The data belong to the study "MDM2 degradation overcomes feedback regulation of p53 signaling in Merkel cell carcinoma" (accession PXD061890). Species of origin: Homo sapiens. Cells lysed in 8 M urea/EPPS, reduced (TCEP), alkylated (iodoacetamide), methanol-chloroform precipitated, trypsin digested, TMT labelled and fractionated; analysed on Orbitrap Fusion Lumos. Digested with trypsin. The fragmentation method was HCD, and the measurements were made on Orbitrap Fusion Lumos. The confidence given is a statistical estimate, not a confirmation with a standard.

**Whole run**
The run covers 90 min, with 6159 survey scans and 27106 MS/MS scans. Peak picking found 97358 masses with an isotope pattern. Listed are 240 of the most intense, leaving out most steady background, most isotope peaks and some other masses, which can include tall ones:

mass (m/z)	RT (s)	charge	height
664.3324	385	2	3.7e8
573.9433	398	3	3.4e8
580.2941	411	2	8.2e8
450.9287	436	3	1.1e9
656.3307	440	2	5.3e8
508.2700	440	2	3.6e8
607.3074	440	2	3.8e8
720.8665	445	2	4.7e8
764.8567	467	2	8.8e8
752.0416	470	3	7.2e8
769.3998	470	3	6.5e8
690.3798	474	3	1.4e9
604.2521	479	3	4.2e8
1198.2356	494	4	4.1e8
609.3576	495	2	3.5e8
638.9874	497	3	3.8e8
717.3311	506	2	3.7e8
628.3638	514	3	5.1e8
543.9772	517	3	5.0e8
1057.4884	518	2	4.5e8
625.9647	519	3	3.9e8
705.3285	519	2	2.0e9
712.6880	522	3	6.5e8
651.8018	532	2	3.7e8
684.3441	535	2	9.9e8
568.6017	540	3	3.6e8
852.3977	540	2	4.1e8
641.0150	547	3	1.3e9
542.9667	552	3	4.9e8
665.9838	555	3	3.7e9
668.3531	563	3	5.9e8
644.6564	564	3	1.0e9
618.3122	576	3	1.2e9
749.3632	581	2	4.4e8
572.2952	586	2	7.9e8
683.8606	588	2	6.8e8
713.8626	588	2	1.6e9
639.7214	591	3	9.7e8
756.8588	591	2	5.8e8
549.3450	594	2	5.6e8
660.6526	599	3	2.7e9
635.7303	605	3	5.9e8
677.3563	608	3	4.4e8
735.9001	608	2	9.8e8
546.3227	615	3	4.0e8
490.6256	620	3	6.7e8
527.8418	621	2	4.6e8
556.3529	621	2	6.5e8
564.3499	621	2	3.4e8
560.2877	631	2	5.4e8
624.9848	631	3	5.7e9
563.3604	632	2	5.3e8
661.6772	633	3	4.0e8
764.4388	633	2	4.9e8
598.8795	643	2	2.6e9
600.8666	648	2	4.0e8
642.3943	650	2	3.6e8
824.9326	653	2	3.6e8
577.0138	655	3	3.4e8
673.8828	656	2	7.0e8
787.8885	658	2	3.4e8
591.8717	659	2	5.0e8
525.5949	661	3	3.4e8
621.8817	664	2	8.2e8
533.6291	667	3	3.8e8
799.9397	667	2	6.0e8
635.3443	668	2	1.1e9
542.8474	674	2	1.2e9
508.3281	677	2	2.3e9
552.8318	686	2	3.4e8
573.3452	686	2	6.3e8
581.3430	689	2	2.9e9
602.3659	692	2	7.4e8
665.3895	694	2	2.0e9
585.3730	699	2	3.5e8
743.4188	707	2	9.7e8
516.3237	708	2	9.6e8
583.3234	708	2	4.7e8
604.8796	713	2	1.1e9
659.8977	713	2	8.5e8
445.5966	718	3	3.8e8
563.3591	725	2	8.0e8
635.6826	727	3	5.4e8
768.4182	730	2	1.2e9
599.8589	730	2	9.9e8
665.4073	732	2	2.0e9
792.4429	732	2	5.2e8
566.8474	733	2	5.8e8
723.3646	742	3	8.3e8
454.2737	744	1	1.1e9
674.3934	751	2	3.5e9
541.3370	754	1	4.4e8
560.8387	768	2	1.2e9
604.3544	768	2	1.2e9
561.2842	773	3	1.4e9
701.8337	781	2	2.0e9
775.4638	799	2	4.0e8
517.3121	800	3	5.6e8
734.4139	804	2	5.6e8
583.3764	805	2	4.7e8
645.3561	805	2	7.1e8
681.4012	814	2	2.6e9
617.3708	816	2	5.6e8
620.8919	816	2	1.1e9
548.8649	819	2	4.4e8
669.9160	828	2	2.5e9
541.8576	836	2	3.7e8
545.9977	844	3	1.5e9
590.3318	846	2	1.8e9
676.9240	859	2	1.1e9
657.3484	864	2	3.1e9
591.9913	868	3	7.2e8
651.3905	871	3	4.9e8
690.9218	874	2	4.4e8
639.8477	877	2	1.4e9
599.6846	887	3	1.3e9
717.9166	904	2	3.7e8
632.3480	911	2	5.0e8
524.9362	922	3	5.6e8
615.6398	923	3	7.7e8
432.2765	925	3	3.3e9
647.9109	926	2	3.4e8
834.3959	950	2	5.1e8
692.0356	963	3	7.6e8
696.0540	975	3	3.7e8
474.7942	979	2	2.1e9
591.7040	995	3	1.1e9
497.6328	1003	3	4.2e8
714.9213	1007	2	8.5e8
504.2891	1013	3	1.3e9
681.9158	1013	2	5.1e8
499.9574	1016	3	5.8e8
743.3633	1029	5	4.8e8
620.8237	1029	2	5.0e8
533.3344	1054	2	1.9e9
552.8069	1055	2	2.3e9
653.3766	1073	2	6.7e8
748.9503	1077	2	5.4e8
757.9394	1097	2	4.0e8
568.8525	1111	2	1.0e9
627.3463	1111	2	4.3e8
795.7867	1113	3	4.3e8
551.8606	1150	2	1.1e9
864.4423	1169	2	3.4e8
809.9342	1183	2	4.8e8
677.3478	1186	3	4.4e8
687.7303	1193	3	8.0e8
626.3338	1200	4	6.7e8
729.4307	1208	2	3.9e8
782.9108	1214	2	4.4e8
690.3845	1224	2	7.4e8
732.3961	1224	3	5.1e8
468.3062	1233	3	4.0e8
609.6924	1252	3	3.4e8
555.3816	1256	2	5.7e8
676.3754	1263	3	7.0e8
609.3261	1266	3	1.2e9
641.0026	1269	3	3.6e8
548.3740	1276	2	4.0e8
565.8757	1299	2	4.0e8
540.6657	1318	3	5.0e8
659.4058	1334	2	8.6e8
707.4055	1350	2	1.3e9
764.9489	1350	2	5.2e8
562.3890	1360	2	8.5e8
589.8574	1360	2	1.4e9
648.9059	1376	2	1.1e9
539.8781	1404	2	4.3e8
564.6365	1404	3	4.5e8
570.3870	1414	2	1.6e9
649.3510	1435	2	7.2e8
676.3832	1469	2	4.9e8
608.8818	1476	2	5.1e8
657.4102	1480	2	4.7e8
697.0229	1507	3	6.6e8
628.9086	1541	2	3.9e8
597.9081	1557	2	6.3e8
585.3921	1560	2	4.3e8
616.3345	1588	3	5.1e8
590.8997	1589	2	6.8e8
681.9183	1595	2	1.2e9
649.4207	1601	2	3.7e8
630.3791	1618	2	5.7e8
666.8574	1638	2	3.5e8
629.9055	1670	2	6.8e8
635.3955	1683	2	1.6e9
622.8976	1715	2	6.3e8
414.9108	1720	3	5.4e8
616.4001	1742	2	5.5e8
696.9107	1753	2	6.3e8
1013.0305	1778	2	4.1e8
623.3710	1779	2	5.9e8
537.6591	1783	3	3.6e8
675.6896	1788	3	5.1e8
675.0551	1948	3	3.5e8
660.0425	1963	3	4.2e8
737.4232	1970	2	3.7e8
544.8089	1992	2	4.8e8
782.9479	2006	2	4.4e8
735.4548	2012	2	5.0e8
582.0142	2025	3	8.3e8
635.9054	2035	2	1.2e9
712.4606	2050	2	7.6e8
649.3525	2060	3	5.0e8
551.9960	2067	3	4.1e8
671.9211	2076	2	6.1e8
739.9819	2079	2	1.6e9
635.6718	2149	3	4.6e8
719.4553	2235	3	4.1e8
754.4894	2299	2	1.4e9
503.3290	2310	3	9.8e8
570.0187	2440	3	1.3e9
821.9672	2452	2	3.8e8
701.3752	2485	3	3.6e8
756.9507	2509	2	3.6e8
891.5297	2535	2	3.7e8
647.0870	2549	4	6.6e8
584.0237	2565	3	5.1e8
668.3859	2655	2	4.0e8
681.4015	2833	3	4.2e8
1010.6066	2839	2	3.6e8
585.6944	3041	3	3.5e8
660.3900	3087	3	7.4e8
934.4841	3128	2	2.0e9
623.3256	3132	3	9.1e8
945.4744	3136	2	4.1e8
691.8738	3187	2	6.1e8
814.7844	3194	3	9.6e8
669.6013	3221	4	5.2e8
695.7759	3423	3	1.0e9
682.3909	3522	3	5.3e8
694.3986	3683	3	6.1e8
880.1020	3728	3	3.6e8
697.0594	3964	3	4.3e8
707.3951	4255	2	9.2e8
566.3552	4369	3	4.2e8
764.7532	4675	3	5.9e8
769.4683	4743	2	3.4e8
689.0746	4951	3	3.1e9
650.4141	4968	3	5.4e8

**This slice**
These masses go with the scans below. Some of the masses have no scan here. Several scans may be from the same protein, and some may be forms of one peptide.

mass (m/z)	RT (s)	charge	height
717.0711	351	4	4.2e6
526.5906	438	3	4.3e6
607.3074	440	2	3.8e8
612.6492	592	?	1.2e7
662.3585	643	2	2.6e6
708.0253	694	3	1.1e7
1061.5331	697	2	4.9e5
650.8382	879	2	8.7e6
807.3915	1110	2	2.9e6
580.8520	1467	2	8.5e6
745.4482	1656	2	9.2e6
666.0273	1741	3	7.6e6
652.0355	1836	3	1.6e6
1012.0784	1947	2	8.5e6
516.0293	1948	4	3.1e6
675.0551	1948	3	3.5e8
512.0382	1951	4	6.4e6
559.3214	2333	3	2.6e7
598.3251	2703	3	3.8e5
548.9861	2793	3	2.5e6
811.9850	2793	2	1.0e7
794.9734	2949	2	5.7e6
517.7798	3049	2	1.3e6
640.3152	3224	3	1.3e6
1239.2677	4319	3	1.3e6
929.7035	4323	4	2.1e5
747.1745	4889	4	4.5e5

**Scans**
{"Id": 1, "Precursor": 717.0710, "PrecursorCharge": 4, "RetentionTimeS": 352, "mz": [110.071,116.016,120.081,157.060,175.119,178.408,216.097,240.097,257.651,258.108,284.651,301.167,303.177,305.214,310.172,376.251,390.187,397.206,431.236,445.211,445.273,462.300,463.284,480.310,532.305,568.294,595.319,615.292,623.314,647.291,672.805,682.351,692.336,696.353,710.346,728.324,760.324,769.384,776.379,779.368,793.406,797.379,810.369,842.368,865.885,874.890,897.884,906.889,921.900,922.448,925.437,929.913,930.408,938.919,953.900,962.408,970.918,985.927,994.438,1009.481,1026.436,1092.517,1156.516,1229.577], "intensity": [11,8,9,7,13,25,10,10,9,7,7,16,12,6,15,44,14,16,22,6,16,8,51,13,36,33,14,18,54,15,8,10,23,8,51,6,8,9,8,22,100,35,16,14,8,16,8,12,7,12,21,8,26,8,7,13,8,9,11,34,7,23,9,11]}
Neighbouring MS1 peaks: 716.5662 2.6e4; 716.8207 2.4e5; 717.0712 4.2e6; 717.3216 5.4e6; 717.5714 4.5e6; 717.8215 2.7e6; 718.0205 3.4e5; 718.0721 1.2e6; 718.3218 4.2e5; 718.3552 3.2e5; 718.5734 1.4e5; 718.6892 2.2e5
Marked peaks:
110.071: imm(H)
120.081: imm(F)
175.119: y1
216.097: int. SQ
240.097: int. QE-H2O
258.108: int. QE
284.651: y4 2+
303.177: y2
305.214: intact tag
376.251: b1
397.206: y6 2+
431.236: y3
445.273: b2-H2O
463.284: b2
568.294: y4
595.319: a3
615.292: y10-CH4SO 2+
623.314: b3
647.291: y10 2+
682.351: a4
692.336: b4-H2O
696.353: y5
710.346: b4
760.324: y12-NH3 2+
769.384: a5
776.379: y6-NH3
779.368: b5-H2O
793.406: y6
797.379: b5
810.369: y13-CH4SO 2+
842.368: y13 2+
874.890: y14-CH4SO 2+
897.884: y14-H2O 2+
906.889: y14 2+
922.448: y7
925.437: b6
938.919: y15-CH4SO 2+
962.408: y15-NH3 2+
970.918: y15 2+
1009.481: y8
1026.436: y16-NH3 2+
1092.517: y9-CH4SO
1156.516: y9
1229.577: y10-CH4SO
ID: (tmtpro)-ASC(cam)SSQQEFQDHM(ox)SEPQHQQR
Estimated confidence: 99%
Protein: Cip1-interacting zinc finger protein (CIZ1, Q9ULV3)

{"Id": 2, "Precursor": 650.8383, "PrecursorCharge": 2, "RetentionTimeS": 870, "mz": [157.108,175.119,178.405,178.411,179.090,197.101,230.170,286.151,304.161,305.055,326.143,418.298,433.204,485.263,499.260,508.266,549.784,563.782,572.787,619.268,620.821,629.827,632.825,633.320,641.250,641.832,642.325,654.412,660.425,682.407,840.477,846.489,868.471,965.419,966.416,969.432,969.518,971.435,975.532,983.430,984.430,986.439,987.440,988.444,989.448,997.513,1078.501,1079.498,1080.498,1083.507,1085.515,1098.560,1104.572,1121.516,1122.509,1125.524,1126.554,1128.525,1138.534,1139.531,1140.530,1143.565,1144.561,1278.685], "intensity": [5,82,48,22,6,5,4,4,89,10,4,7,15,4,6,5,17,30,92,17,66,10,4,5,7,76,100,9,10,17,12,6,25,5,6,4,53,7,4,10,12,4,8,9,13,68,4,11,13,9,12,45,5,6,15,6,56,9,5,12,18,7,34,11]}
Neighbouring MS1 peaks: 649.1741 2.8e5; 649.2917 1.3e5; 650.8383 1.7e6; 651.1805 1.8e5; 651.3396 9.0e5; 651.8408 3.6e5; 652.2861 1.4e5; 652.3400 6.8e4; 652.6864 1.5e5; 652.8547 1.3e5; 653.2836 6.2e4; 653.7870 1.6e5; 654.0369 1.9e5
Marked peaks:
157.108: y1-H2O
175.119: y1
286.151: y2-H2O
304.161: y2
418.298: b1
433.204: y3
641.250: y5
641.832: precursor-H2O 2+
642.325: precursor-NH3 2+
660.425: b3
840.477: a5
868.471: b5
969.518: a6
997.513: b6
1098.560: a7
1126.554: b7
ID: (tmtpro)-LLEGEEER with a sodium ion in place of a proton (+21.982 Da) (unlocalised)
Estimated confidence: 90%
Protein: Lamin-B1 (LMNB1, P20700) (or a close relative)

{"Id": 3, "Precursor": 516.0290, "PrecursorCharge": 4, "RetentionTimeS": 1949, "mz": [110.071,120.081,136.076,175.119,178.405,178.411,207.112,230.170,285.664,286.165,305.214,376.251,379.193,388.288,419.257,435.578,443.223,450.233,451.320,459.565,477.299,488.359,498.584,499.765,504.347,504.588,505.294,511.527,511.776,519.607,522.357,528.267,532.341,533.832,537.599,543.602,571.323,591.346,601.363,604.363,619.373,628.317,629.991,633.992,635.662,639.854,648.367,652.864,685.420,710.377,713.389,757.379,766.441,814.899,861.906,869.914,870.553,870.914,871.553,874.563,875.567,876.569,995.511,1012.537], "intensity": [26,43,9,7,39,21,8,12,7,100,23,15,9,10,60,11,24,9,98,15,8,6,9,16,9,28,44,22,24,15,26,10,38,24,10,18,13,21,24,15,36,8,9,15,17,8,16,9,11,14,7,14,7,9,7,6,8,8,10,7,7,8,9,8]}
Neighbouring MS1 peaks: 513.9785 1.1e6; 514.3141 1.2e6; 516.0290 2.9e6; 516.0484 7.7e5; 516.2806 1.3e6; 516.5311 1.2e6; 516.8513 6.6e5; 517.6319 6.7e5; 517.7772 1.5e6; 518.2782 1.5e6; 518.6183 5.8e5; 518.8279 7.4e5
Marked peaks: no ion series assigned
ID: no reliable match

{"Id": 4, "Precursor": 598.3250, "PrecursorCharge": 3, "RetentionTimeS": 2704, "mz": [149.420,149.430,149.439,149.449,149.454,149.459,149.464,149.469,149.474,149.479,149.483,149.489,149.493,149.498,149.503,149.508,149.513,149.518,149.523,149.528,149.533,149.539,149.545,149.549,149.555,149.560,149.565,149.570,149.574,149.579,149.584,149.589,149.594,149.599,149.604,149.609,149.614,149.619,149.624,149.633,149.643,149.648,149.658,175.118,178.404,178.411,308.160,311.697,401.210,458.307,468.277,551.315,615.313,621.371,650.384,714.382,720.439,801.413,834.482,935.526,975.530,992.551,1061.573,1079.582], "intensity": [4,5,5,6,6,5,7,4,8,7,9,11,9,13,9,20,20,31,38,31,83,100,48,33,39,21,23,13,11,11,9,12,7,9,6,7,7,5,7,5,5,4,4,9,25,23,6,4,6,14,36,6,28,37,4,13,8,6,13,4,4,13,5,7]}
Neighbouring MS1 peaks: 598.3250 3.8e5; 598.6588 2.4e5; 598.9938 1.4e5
Marked peaks:
175.118: y1
458.307: y4
468.277: b1
551.315: b2-CH4SO
615.313: b2
621.371: y5
650.384: b3-CH4SO
714.382: b3
720.439: y6
801.413: b4
834.482: y7
935.526: y8
975.530: y9-NH3
992.551: y9
1061.573: y10-H2O
1079.582: y10
ID: (tmtpro)-YM(ox)VSGTNVYGILR
Estimated confidence: 99%
Protein: GPI-anchor transamidase component GPAA1 (GPAA1, O43292)

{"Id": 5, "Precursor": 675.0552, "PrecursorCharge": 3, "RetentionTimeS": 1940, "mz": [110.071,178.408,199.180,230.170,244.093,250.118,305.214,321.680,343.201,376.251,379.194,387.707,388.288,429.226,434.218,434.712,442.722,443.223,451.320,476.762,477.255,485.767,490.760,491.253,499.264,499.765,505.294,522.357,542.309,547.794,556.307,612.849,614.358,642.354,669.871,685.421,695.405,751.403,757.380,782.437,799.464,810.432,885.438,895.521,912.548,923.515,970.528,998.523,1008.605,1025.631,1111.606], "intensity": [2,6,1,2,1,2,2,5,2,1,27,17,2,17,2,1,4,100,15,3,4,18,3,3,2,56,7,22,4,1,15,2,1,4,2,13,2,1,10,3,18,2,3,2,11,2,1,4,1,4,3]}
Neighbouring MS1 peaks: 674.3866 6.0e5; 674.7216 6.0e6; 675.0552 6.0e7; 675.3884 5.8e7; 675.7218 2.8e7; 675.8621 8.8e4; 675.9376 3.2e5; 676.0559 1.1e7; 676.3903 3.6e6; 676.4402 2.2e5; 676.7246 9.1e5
Marked peaks:
110.071: imm(H)
244.093: int. DQ
305.214: intact tag
321.680: b3 2+
376.251: b1
379.194: b4 2+
434.218: b5-H2O 2+
434.712: b5-NH3 2+
443.223: b5 2+
451.320: y1
490.760: b6-H2O 2+
491.253: b6-NH3 2+
499.765: b6 2+
505.294: b2
522.357: y2
547.794: b7-NH3 2+
556.307: b7 2+
612.849: b8 2+
614.358: a3
642.354: b3
669.871: b9 2+
685.421: y3
751.403: b10 2+
757.380: b4
782.437: y4-NH3
799.464: y4
885.438: b5
895.521: y5-NH3
912.548: y5
970.528: a6
998.523: b6
1008.605: y6-NH3
1025.631: y6
1111.606: b7
ID: (tmtpro)-AEHDQLLLNYAK(tmtpro)
Estimated confidence: 99%
Protein: Lamin-B1 (LMNB1, P20700)

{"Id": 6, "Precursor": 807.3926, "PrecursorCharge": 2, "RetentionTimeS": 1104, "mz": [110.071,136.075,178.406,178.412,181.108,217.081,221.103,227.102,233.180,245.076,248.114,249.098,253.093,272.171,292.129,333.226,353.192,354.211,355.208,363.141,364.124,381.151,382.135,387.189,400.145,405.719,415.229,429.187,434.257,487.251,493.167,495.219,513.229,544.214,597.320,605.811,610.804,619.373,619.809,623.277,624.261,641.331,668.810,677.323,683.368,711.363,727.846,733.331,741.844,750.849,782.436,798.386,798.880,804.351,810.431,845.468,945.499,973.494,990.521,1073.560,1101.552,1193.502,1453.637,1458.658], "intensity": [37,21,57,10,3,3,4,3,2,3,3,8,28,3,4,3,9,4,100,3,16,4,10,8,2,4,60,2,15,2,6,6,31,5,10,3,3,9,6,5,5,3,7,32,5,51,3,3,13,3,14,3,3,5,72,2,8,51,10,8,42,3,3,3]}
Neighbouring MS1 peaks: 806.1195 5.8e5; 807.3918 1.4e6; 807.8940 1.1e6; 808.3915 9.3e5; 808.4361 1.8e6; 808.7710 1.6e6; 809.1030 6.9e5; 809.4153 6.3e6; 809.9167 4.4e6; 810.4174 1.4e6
Marked peaks:
110.071: imm(H)
136.075: imm(Y)
217.081: int. DE-CO
245.076: int. DE
253.093: int. HD
292.129: int. YQ
364.124: int. HDE-H2O
381.151: int. QHD
382.135: int. HDE
429.187: int. YQH
434.257: b1
495.219: y4-H2O
513.229: y4
544.214: int. YQHD
597.320: b2
610.804: b7-H2O 2+
619.809: b7 2+
623.277: y5-H2O
624.261: y5-NH3
668.810: b8-NH3 2+
677.323: b8 2+
683.368: a3
711.363: b3
733.331: b9-NH3 2+
741.844: b9 2+
782.436: a4
798.386: precursor-H2O 2+
798.880: precursor-NH3 2+
804.351: y6
810.431: b4
945.499: a5
973.494: b5
1073.560: a6
1101.552: b6
ID: (tmtpro)-EYNVYQHDEL
Estimated confidence: 99%
Protein: Peptidyl-prolyl cis-trans isomerase FKBP7 (FKBP7, Q9Y680)

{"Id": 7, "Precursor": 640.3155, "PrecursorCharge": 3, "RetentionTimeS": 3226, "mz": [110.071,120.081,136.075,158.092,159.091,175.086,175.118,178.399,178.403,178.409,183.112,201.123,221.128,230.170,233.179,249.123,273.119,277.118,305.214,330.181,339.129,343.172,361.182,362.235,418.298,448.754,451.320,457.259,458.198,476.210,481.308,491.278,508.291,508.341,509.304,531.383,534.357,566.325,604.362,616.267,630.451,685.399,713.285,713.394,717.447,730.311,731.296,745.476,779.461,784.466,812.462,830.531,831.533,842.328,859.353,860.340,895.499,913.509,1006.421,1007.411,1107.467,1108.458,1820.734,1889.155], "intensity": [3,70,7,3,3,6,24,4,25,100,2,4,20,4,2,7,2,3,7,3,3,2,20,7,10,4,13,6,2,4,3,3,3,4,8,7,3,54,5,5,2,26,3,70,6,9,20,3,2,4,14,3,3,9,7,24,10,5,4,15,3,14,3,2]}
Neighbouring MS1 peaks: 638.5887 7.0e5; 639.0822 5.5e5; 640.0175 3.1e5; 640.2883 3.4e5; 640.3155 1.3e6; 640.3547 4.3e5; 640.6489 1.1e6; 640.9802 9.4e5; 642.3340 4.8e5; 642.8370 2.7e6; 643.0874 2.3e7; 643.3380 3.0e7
Marked peaks:
120.081: imm(F)
158.092: y1-NH3
175.118: y1
183.112: int. VT-H2O
201.123: int. VT
221.128: int. TF-CO
249.123: int. TF
273.119: y2-NH3
277.118: int. FE
305.214: intact tag
343.172: y3-H2O
361.182: y3
362.235: b1
458.198: y4-H2O
476.210: y4
481.308: a2
509.304: b2
566.325: b3
616.267: y6
685.399: a4
713.285: y7-NH3
713.394: b4
730.311: y7
784.466: a5
812.462: b5
842.328: y8-NH3
859.353: y8
895.499: b6-H2O
913.509: b6
1006.421: y9
1107.467: y10
ID: (tmtpro)-GFGFVTFENS(-h2o)ADADR
Estimated confidence: 80%
Not ruled out: (tmtpro)-GFGFVTFENSAD(-h2o)ADR 10%
Protein: RNA binding protein fox-1 homolog 1 (RBFOX1, Q9NWB1) (or a close relative)

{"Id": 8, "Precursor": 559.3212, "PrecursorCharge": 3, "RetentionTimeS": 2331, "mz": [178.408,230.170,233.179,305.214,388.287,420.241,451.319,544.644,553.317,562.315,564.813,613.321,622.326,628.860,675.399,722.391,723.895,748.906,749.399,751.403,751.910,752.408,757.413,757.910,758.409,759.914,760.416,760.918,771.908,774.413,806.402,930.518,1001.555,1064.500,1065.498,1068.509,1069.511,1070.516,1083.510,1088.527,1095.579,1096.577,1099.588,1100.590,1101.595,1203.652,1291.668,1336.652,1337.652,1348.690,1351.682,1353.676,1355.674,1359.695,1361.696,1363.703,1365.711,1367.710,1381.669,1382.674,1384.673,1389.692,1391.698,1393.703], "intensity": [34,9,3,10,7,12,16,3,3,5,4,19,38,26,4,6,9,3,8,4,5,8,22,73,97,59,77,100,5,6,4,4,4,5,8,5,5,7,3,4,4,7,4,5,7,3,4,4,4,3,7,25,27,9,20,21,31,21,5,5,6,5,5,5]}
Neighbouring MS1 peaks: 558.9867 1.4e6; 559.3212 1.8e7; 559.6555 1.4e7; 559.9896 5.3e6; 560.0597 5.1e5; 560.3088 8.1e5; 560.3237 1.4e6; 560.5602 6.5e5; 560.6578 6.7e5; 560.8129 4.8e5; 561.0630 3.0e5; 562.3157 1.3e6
Marked peaks:
305.214: intact tag
420.241: b1
451.319: y1
553.317: precursor-H2O 3+
562.315: b3
628.860: y10 2+
675.399: b4
930.518: y6
1001.555: y7
ID: (tmtpro)-DAALATALGDK(tmtpro) with a sodium ion in place of a proton (+21.982 Da) (unlocalised)
Estimated confidence: 25%
Protein: Lamin-B1 (LMNB1, P20700), if the peptide is right

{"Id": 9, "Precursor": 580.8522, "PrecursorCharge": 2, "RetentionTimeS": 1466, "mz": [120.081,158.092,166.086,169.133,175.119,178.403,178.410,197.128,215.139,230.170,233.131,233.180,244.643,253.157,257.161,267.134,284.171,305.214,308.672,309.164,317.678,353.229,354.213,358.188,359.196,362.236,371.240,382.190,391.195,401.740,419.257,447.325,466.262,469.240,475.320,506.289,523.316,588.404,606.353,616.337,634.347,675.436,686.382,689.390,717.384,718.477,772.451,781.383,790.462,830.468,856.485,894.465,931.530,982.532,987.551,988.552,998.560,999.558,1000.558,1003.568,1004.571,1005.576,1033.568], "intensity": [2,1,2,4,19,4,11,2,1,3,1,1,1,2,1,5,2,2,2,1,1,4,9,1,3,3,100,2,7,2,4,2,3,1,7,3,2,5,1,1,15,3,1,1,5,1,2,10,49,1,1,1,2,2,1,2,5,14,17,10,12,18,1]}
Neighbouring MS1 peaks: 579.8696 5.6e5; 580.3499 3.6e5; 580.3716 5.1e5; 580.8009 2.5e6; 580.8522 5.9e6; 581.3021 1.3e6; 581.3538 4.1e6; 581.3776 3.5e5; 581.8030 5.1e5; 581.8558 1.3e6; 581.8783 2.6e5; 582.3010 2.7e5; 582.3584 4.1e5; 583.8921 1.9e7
Marked peaks:
158.092: y1-NH3
169.133: int. PV-CO
175.119: y1
197.128: int. PV
257.161: y2-NH3
305.214: intact tag
353.229: y3-H2O
354.213: y3-NH3
362.236: b1
371.240: y3
447.325: a2
469.240: y4-NH3
475.320: b2
588.404: b3
675.436: b4
686.382: y6
772.451: b5-H2O
790.462: b5
ID: (tmtpro)-GLLSDPVR
Estimated confidence: 99%
Protein: GPI-anchor transamidase component GPAA1 (GPAA1, O43292)

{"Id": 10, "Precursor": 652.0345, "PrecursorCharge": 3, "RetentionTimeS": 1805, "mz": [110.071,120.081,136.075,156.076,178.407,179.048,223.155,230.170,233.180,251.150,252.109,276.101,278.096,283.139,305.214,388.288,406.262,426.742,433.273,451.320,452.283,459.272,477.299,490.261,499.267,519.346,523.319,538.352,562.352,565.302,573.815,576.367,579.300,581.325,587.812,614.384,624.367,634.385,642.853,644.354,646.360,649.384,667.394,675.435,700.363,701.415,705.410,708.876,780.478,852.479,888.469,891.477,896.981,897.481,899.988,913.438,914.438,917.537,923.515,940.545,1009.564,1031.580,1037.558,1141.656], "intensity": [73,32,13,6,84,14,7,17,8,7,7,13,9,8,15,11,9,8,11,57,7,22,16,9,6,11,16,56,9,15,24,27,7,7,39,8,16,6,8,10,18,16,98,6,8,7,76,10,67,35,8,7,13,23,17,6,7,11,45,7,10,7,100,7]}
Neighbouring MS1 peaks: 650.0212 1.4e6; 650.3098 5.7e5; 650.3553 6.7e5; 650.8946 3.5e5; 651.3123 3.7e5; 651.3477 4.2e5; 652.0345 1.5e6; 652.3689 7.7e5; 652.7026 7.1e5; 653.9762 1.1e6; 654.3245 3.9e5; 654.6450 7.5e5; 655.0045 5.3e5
Marked peaks:
110.071: imm(H)
120.081: imm(F)
223.155: int. HL-CO
251.150: int. HL
252.109: int. NH
305.214: intact tag
406.262: b1
451.320: y1
459.272: y5 2+
477.299: b2
538.352: y2
576.367: b3
579.300: b8-NH3 2+
587.812: b8 2+
644.354: b9 2+
646.360: precursor-NH3 3+
649.384: y3-H2O
667.394: y3
700.363: b10-NH3 2+
705.410: b4
708.876: b10 2+
780.478: y4
852.479: b5
917.537: y5
923.515: b6
1009.564: a7
1031.580: y6
1037.558: b7
ID: (tmtpro)-TAVEFANHLESK(tmtpro)
Estimated confidence: 99%
Protein: Zinc finger protein 777 (ZNF777, Q9ULD5)

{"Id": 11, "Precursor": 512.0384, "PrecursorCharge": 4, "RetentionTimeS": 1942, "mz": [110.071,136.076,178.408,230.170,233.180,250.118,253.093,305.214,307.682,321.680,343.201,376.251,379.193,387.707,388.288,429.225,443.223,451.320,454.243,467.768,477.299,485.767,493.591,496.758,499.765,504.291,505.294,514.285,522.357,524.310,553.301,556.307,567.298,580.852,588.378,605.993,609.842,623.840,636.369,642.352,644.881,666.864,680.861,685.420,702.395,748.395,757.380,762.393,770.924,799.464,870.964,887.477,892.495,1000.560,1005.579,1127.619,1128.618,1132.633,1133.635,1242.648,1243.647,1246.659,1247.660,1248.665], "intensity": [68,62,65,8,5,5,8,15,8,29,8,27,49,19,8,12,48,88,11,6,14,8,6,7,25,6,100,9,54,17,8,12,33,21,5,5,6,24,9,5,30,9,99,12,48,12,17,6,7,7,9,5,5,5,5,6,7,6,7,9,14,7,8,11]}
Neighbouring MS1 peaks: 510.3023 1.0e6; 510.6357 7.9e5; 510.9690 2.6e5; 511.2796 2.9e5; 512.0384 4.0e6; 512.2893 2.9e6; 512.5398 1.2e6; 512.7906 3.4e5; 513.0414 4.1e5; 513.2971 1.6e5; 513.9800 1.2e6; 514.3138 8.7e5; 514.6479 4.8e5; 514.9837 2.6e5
Marked peaks: no ion series assigned
ID: no reliable match

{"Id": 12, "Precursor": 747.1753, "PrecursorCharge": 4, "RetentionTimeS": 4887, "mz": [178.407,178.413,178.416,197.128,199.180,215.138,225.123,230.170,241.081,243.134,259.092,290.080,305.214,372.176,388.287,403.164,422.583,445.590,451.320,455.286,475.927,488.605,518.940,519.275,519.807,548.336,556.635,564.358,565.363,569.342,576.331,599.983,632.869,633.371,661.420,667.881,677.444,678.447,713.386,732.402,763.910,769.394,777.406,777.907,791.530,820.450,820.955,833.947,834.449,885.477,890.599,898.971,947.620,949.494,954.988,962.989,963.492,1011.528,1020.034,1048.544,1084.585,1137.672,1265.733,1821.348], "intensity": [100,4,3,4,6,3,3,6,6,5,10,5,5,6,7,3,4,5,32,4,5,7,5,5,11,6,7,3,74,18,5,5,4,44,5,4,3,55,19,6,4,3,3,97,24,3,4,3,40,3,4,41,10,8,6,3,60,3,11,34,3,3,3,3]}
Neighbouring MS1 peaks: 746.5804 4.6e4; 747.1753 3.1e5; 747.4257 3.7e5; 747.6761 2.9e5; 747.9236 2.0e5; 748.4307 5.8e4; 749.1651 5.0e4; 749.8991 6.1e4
Marked peaks:
215.138: int. EI-CO
225.123: int. EI-H2O
241.081: int. EE-H2O
243.134: int. EI
259.092: int. EE
290.080: int. C(cam)E
305.214: intact tag
372.176: int. EIE
403.164: int. C(cam)EI
451.320: y1
455.286: b3 2+
519.807: b4 2+
548.336: y2-NH3
565.363: y2
569.342: b5 2+
633.371: b6 2+
661.420: y3-NH3
678.447: y3
713.386: b7 2+
769.394: b8-NH3 2+
777.907: b8 2+
791.530: y4
834.449: b9 2+
890.599: y5
898.971: b10 2+
947.620: y6
963.492: b11 2+
1011.528: b12-NH3 2+
1020.034: b12 2+
1048.544: b13 2+
1137.672: b5
1265.733: b6
ID: (tmtpro)-K(tmtpro)GDEVQC(cam)EIEELGVIINK(tmtpro)
Estimated confidence: 99%
Protein: Oxaloacetate tautomerase FAHD2B, mitochondrial (FAHD2B, Q6P2I3) (or a close relative)

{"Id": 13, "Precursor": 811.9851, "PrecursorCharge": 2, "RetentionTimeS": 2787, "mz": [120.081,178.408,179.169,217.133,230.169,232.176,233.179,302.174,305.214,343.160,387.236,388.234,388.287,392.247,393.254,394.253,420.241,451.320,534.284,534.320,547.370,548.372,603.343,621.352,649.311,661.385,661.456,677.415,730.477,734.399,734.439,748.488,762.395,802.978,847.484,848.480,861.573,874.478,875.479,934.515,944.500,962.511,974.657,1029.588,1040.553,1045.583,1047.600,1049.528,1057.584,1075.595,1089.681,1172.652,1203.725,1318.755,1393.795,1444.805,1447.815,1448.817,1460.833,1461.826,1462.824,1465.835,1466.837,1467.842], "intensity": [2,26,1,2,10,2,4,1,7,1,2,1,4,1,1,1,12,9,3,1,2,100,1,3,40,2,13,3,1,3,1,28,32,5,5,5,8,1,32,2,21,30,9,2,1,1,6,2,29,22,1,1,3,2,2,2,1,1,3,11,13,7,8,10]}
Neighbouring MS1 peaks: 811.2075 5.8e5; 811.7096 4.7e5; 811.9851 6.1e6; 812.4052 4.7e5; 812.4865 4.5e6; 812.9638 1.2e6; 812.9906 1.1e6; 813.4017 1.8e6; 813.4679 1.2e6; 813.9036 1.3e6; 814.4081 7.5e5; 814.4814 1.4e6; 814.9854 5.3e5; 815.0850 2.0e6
Marked peaks:
305.214: intact tag
343.160: int. NDL
392.247: a1
420.241: b1
451.320: y1
534.284: b2
548.372: y2
649.311: b3
661.456: y3
730.477: y4-H2O
734.399: a4
748.488: y4
762.395: b4
802.978: precursor-H2O 2+
847.484: a5
848.480: a5 13C
861.573: y5
875.479: b5
934.515: a6
944.500: b6-H2O
962.511: b6
974.657: y6
1047.600: a7
1057.584: b7-H2O
1075.595: b7
1089.681: y7
1172.652: b8
1203.725: y8
ID: (tmtpro)-DNDLISLPK(tmtpro)
Estimated confidence: 99%
Protein: Ras suppressor protein 1 (RSU1, Q15404)

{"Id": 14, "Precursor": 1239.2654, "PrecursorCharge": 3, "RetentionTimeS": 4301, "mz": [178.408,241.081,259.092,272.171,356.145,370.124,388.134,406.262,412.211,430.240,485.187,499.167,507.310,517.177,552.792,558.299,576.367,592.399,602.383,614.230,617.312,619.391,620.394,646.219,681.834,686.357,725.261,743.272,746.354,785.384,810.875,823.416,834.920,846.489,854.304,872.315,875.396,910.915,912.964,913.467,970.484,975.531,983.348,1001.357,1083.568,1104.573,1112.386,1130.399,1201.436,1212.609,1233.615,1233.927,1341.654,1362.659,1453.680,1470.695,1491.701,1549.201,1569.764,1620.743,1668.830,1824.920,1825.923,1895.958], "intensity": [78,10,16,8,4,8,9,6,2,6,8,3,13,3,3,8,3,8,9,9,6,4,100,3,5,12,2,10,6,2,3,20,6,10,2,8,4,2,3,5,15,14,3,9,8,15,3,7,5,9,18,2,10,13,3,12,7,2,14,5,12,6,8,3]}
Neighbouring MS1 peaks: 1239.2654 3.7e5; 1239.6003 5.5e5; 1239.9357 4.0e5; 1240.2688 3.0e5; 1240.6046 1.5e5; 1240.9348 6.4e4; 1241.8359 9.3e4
Marked peaks:
241.081: int. EE-H2O
259.092: int. EE
272.171: y2
356.145: int. PEE
370.124: int. EEE-H2O
388.134: int. EEE
406.262: b1
412.211: y7 2+
430.240: y4
485.187: int. PEEE
507.310: b2
517.177: int. EEEE
558.299: y5
592.399: a3
602.383: b3-H2O
614.230: int. PEEEE
620.394: b3
686.357: y6
743.272: int. PEEEEE
785.384: y13 2+
823.416: y7
834.920: y14 2+
846.489: b5
912.964: y16 2+
913.467: y16 2+ 13C
970.484: y8
975.531: b6
1083.568: y9
1104.573: b7
1212.609: y10
1233.615: b8
1341.654: y11
1362.659: b9
1453.680: y12-NH3
1470.695: y12
1491.701: b10
1569.764: y13
1620.743: b11
1668.830: y14
1824.920: y16
1825.923: y16 13C
1895.958: y17
ID: (tmtpro)-TTIPEEEEEEEEAAGVVVEEELFHQQGTPR
Estimated confidence: 99%
Protein: Lamin-B1 (LMNB1, P20700)

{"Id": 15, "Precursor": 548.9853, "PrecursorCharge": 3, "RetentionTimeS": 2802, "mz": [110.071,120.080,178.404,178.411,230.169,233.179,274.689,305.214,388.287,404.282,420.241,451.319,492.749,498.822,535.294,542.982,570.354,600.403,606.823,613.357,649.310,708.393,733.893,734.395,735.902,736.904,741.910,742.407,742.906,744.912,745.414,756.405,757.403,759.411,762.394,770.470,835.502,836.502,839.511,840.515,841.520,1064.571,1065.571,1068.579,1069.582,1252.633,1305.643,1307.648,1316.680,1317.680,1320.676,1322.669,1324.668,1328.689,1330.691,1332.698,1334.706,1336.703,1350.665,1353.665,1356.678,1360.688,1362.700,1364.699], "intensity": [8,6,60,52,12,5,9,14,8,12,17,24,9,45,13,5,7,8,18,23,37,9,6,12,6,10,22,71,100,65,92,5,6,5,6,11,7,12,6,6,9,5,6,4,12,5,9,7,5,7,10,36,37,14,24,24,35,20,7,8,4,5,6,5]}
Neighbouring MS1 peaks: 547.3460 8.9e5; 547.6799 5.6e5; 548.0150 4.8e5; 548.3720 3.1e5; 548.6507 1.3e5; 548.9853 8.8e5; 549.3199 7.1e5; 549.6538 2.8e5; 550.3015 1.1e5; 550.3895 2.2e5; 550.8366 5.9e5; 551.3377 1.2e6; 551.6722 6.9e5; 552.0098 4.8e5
Marked peaks: no ion series assigned
ID: none found

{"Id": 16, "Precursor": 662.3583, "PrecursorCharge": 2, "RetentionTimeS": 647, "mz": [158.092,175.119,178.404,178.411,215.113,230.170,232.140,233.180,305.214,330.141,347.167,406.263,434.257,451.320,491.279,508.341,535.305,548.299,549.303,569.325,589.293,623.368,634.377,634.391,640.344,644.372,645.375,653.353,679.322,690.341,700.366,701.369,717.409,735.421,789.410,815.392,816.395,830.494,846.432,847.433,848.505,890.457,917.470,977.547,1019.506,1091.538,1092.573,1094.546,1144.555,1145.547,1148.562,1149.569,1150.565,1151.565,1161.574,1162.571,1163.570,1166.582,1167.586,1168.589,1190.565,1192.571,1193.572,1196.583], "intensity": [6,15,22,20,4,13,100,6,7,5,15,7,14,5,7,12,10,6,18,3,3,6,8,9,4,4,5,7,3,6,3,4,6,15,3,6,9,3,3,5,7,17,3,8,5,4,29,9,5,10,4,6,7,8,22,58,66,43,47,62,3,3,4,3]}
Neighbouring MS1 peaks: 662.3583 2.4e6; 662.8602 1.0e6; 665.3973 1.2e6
Marked peaks:
158.092: y1-NH3
175.119: y1
215.113: y2-NH3
232.140: y2
305.214: intact tag
330.141: y3-NH3
347.167: y3
406.263: a1
434.257: b1
535.305: b2
589.293: y5
634.377: b3
653.353: precursor-H2O 2+
690.341: y6
717.409: b4-H2O
735.421: b4
789.410: y7
830.494: b5-H2O
848.505: b5
890.457: y8
977.547: b6
1092.573: b7
ID: (tmtpro)-ETVTLEDGR
Estimated confidence: 99%
Protein: Probable C-mannosyltransferase DPY19L4 (DPY19L4, Q7Z388)

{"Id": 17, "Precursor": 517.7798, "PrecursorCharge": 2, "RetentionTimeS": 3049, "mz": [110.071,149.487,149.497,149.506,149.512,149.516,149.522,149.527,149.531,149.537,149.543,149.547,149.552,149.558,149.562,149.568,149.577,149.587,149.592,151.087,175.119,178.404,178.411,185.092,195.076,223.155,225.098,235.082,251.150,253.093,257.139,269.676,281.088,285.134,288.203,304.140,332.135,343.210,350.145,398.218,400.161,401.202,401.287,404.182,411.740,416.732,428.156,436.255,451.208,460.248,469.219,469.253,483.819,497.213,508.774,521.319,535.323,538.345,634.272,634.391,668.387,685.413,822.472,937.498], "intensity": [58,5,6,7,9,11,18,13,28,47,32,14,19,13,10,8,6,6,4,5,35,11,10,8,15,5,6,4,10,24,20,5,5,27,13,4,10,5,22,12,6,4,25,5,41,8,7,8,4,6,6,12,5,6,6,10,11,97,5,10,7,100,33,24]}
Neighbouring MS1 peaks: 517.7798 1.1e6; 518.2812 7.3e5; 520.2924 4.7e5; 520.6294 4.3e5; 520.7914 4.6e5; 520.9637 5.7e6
Marked peaks: no ion series assigned
ID: not identified

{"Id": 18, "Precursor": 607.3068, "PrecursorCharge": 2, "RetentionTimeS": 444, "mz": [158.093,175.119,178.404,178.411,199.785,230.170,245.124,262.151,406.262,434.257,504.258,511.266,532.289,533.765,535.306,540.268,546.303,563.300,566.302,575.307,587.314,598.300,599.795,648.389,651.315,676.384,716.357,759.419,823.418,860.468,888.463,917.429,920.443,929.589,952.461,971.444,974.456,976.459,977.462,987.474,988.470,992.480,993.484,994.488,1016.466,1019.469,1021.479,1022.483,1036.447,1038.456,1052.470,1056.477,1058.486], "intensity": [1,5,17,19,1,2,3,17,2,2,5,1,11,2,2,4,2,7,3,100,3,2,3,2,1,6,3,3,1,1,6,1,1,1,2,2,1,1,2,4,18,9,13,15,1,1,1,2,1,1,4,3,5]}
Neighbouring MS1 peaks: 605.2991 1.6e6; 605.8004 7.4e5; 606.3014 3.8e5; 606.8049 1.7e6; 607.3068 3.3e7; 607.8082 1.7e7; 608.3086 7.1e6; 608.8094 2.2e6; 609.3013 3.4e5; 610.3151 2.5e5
Marked peaks:
158.093: y1-NH3
175.119: y1
245.124: y2-NH3
262.151: y2
406.262: a1
434.257: b1
535.306: a2
563.300: b2
575.307: precursor-CH4SO 2+
587.314: y5-CH4SO
598.300: precursor-H2O 2+
648.389: a3
651.315: y5
676.384: b3
716.357: y6-CH4SO
759.419: b4-CH4SO
823.418: b4
888.463: b5-CH4SO
952.461: b5
1021.479: b6-H2O
ID: (tmtpro)-EELM(ox)ESR
Estimated confidence: 99%
Protein: Lamin-B1 (LMNB1, P20700)

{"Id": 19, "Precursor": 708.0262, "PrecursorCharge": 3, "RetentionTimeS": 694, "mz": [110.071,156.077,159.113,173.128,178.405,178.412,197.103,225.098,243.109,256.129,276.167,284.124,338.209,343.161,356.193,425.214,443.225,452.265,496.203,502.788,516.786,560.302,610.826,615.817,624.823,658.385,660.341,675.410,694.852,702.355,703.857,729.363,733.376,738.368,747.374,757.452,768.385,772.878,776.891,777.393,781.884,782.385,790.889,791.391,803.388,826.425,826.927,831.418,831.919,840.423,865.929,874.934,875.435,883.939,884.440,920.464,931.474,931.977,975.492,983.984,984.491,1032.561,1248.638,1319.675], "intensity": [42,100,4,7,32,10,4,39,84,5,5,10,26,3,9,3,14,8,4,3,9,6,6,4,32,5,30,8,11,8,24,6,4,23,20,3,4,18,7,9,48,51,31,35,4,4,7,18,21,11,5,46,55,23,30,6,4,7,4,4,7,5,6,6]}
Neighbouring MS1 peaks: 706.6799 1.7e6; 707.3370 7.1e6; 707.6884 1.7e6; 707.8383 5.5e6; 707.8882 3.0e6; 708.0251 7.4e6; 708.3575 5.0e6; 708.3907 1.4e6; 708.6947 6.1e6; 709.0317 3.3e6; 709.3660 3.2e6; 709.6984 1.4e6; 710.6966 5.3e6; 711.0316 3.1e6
Marked peaks:
110.071: imm(H)
156.077: y1
225.098: y2-H2O
243.109: y2
338.209: b3 2+
356.193: y3
425.214: y4-H2O
443.225: y4
452.265: b5 2+
516.786: b6 2+
560.302: b7 2+
615.817: b8-H2O 2+
624.823: b8 2+
658.385: b3-NH3
660.341: b9 2+
675.410: b3
694.852: b10-H2O 2+
702.355: precursor-NH3 3+
703.857: b10 2+
738.368: b11-H2O 2+
747.374: b11 2+
757.452: b4-NH3
781.884: b12-H2O 2+
782.385: b12-H2O 2+ 13C
790.889: b12 2+
791.391: b12 2+ 13C
803.388: y8
831.418: b13-H2O 2+
831.919: b13-H2O 2+ 13C
840.423: b13 2+
874.934: b14-H2O 2+
875.435: b14-H2O 2+ 13C
883.939: b14 2+
884.440: b14 2+ 13C
931.474: b15-H2O 2+
931.977: b15-NH3 2+
975.492: b16-NH3 2+
1032.561: b6
1248.638: b8
1319.675: b9
ID: (tmtpro)-RVDVEESEASSSVSISH
Estimated confidence: 99%
Protein: Lamin-B1 (LMNB1, P20700)

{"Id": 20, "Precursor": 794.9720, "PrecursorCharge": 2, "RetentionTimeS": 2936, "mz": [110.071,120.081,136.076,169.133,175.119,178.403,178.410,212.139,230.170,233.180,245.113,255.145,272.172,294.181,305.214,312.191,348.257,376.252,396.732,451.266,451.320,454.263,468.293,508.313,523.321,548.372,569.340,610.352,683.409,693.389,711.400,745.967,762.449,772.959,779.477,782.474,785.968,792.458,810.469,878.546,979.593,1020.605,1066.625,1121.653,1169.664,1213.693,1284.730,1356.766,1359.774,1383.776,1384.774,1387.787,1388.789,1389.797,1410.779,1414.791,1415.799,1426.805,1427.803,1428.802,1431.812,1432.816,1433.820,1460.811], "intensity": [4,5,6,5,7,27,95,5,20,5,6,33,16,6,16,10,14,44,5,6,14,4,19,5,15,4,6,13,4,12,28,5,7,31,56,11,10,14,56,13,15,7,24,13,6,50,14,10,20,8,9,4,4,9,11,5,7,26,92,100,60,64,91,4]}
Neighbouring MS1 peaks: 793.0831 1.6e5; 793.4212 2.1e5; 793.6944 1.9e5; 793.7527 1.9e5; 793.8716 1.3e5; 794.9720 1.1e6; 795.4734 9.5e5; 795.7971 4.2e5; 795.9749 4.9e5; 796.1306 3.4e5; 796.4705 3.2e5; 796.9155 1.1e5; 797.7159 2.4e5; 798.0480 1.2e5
Marked peaks:
120.081: imm(F)
175.119: y1
255.145: y2-NH3
272.172: y2
294.181: int. PVP
305.214: intact tag
312.191: int. PLT
348.257: a1
376.252: b1
451.266: y4-NH3
468.293: y4
508.313: int. PLTPV
523.321: b2
569.340: y5
610.352: b3
683.409: a4
693.389: b4-H2O
711.400: b4
762.449: y7-NH3
779.477: y7
782.474: a5
785.968: precursor-H2O 2+
792.458: b5-H2O
810.469: b5
878.546: y8
979.593: y9
1020.605: b7
1066.625: y10
1121.653: b8
1213.693: y11
ID: (tmtpro)-AFSTVPLTPVPR
Estimated confidence: 99%
Protein: Cip1-interacting zinc finger protein (CIZ1, Q9ULV3)

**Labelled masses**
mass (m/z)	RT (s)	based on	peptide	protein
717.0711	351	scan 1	(tmtpro)-ASC(cam)SSQQEFQDHM(ox)SEPQHQQR	CIZ1
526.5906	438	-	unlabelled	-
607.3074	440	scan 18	(tmtpro)-EELM(ox)ESR	LMNB1
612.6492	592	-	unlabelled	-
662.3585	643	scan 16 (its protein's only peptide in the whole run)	(tmtpro)-ETVTLEDGR	DPY19L4 (rests on one peptide)
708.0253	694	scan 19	(tmtpro)-RVDVEESEASSSVSISH	LMNB1
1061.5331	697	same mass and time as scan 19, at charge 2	(tmtpro)-RVDVEESEASSSVSISH	LMNB1
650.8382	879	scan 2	(tmtpro)-LLEGEEER plus a sodium ion in place of a proton (+21.982 Da), site not determined	LMNB1 (or a close relative)
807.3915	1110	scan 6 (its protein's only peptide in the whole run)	(tmtpro)-EYNVYQHDEL	FKBP7 (rests on one peptide)
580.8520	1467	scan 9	(tmtpro)-GLLSDPVR	GPAA1
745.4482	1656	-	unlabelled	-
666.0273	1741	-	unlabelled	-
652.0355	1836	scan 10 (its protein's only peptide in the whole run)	(tmtpro)-TAVEFANHLESK(tmtpro)	ZNF777 (rests on one peptide)
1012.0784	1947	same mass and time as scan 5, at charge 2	(tmtpro)-AEHDQLLLNYAK(tmtpro)	LMNB1
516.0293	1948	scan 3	unlabelled	-
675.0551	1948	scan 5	(tmtpro)-AEHDQLLLNYAK(tmtpro)	LMNB1
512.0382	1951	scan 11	unlabelled	-
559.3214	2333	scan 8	(tmtpro)-DAALATALGDK(tmtpro) with a sodium ion in place of a proton (+21.982 Da) (unlocalised) (only a guess)	LMNB1, if the peptide is right
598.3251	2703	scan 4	(tmtpro)-YM(ox)VSGTNVYGILR	GPAA1
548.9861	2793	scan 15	unlabelled	-
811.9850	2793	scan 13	(tmtpro)-DNDLISLPK(tmtpro)	RSU1
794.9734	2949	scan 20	(tmtpro)-AFSTVPLTPVPR	CIZ1
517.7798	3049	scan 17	unlabelled	-
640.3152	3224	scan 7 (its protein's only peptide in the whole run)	(tmtpro)-GFGFVTFENS(-h2o)ADADR (site uncertain)	RBFOX1 (or a close relative) (rests on one peptide)
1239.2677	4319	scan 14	(tmtpro)-TTIPEEEEEEEEAAGVVVEEELFHQQGTPR	LMNB1
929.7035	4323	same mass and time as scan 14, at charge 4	(tmtpro)-TTIPEEEEEEEEAAGVVVEEELFHQQGTPR	LMNB1
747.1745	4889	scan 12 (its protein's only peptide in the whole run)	(tmtpro)-K(tmtpro)GDEVQC(cam)EIEELGVIINK(tmtpro)	FAHD2B (or a close relative) (rests on one peptide)

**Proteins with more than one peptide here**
- Scans 1 and 20: 2 peptides of Cip1-interacting zinc finger protein (CIZ1, Q9ULV3). These scans cover residues 560-571 and 600-620 of its 898 residues.
- Scans 2, 5, 14, 18 and 19: 5 peptides of Lamin-B1 (LMNB1, P20700). These scans cover residues 112-123, 291-297, 380-387, 418-434 and 548-577 of its 586 residues. 1 of the peptides could also come from a close relative. Scan 8 may belong here too.
- Scans 4 and 9: 2 peptides of GPI-anchor transamidase component GPAA1 (GPAA1, O43292). These scans cover residues 2-9 and 122-134 of its 621 residues.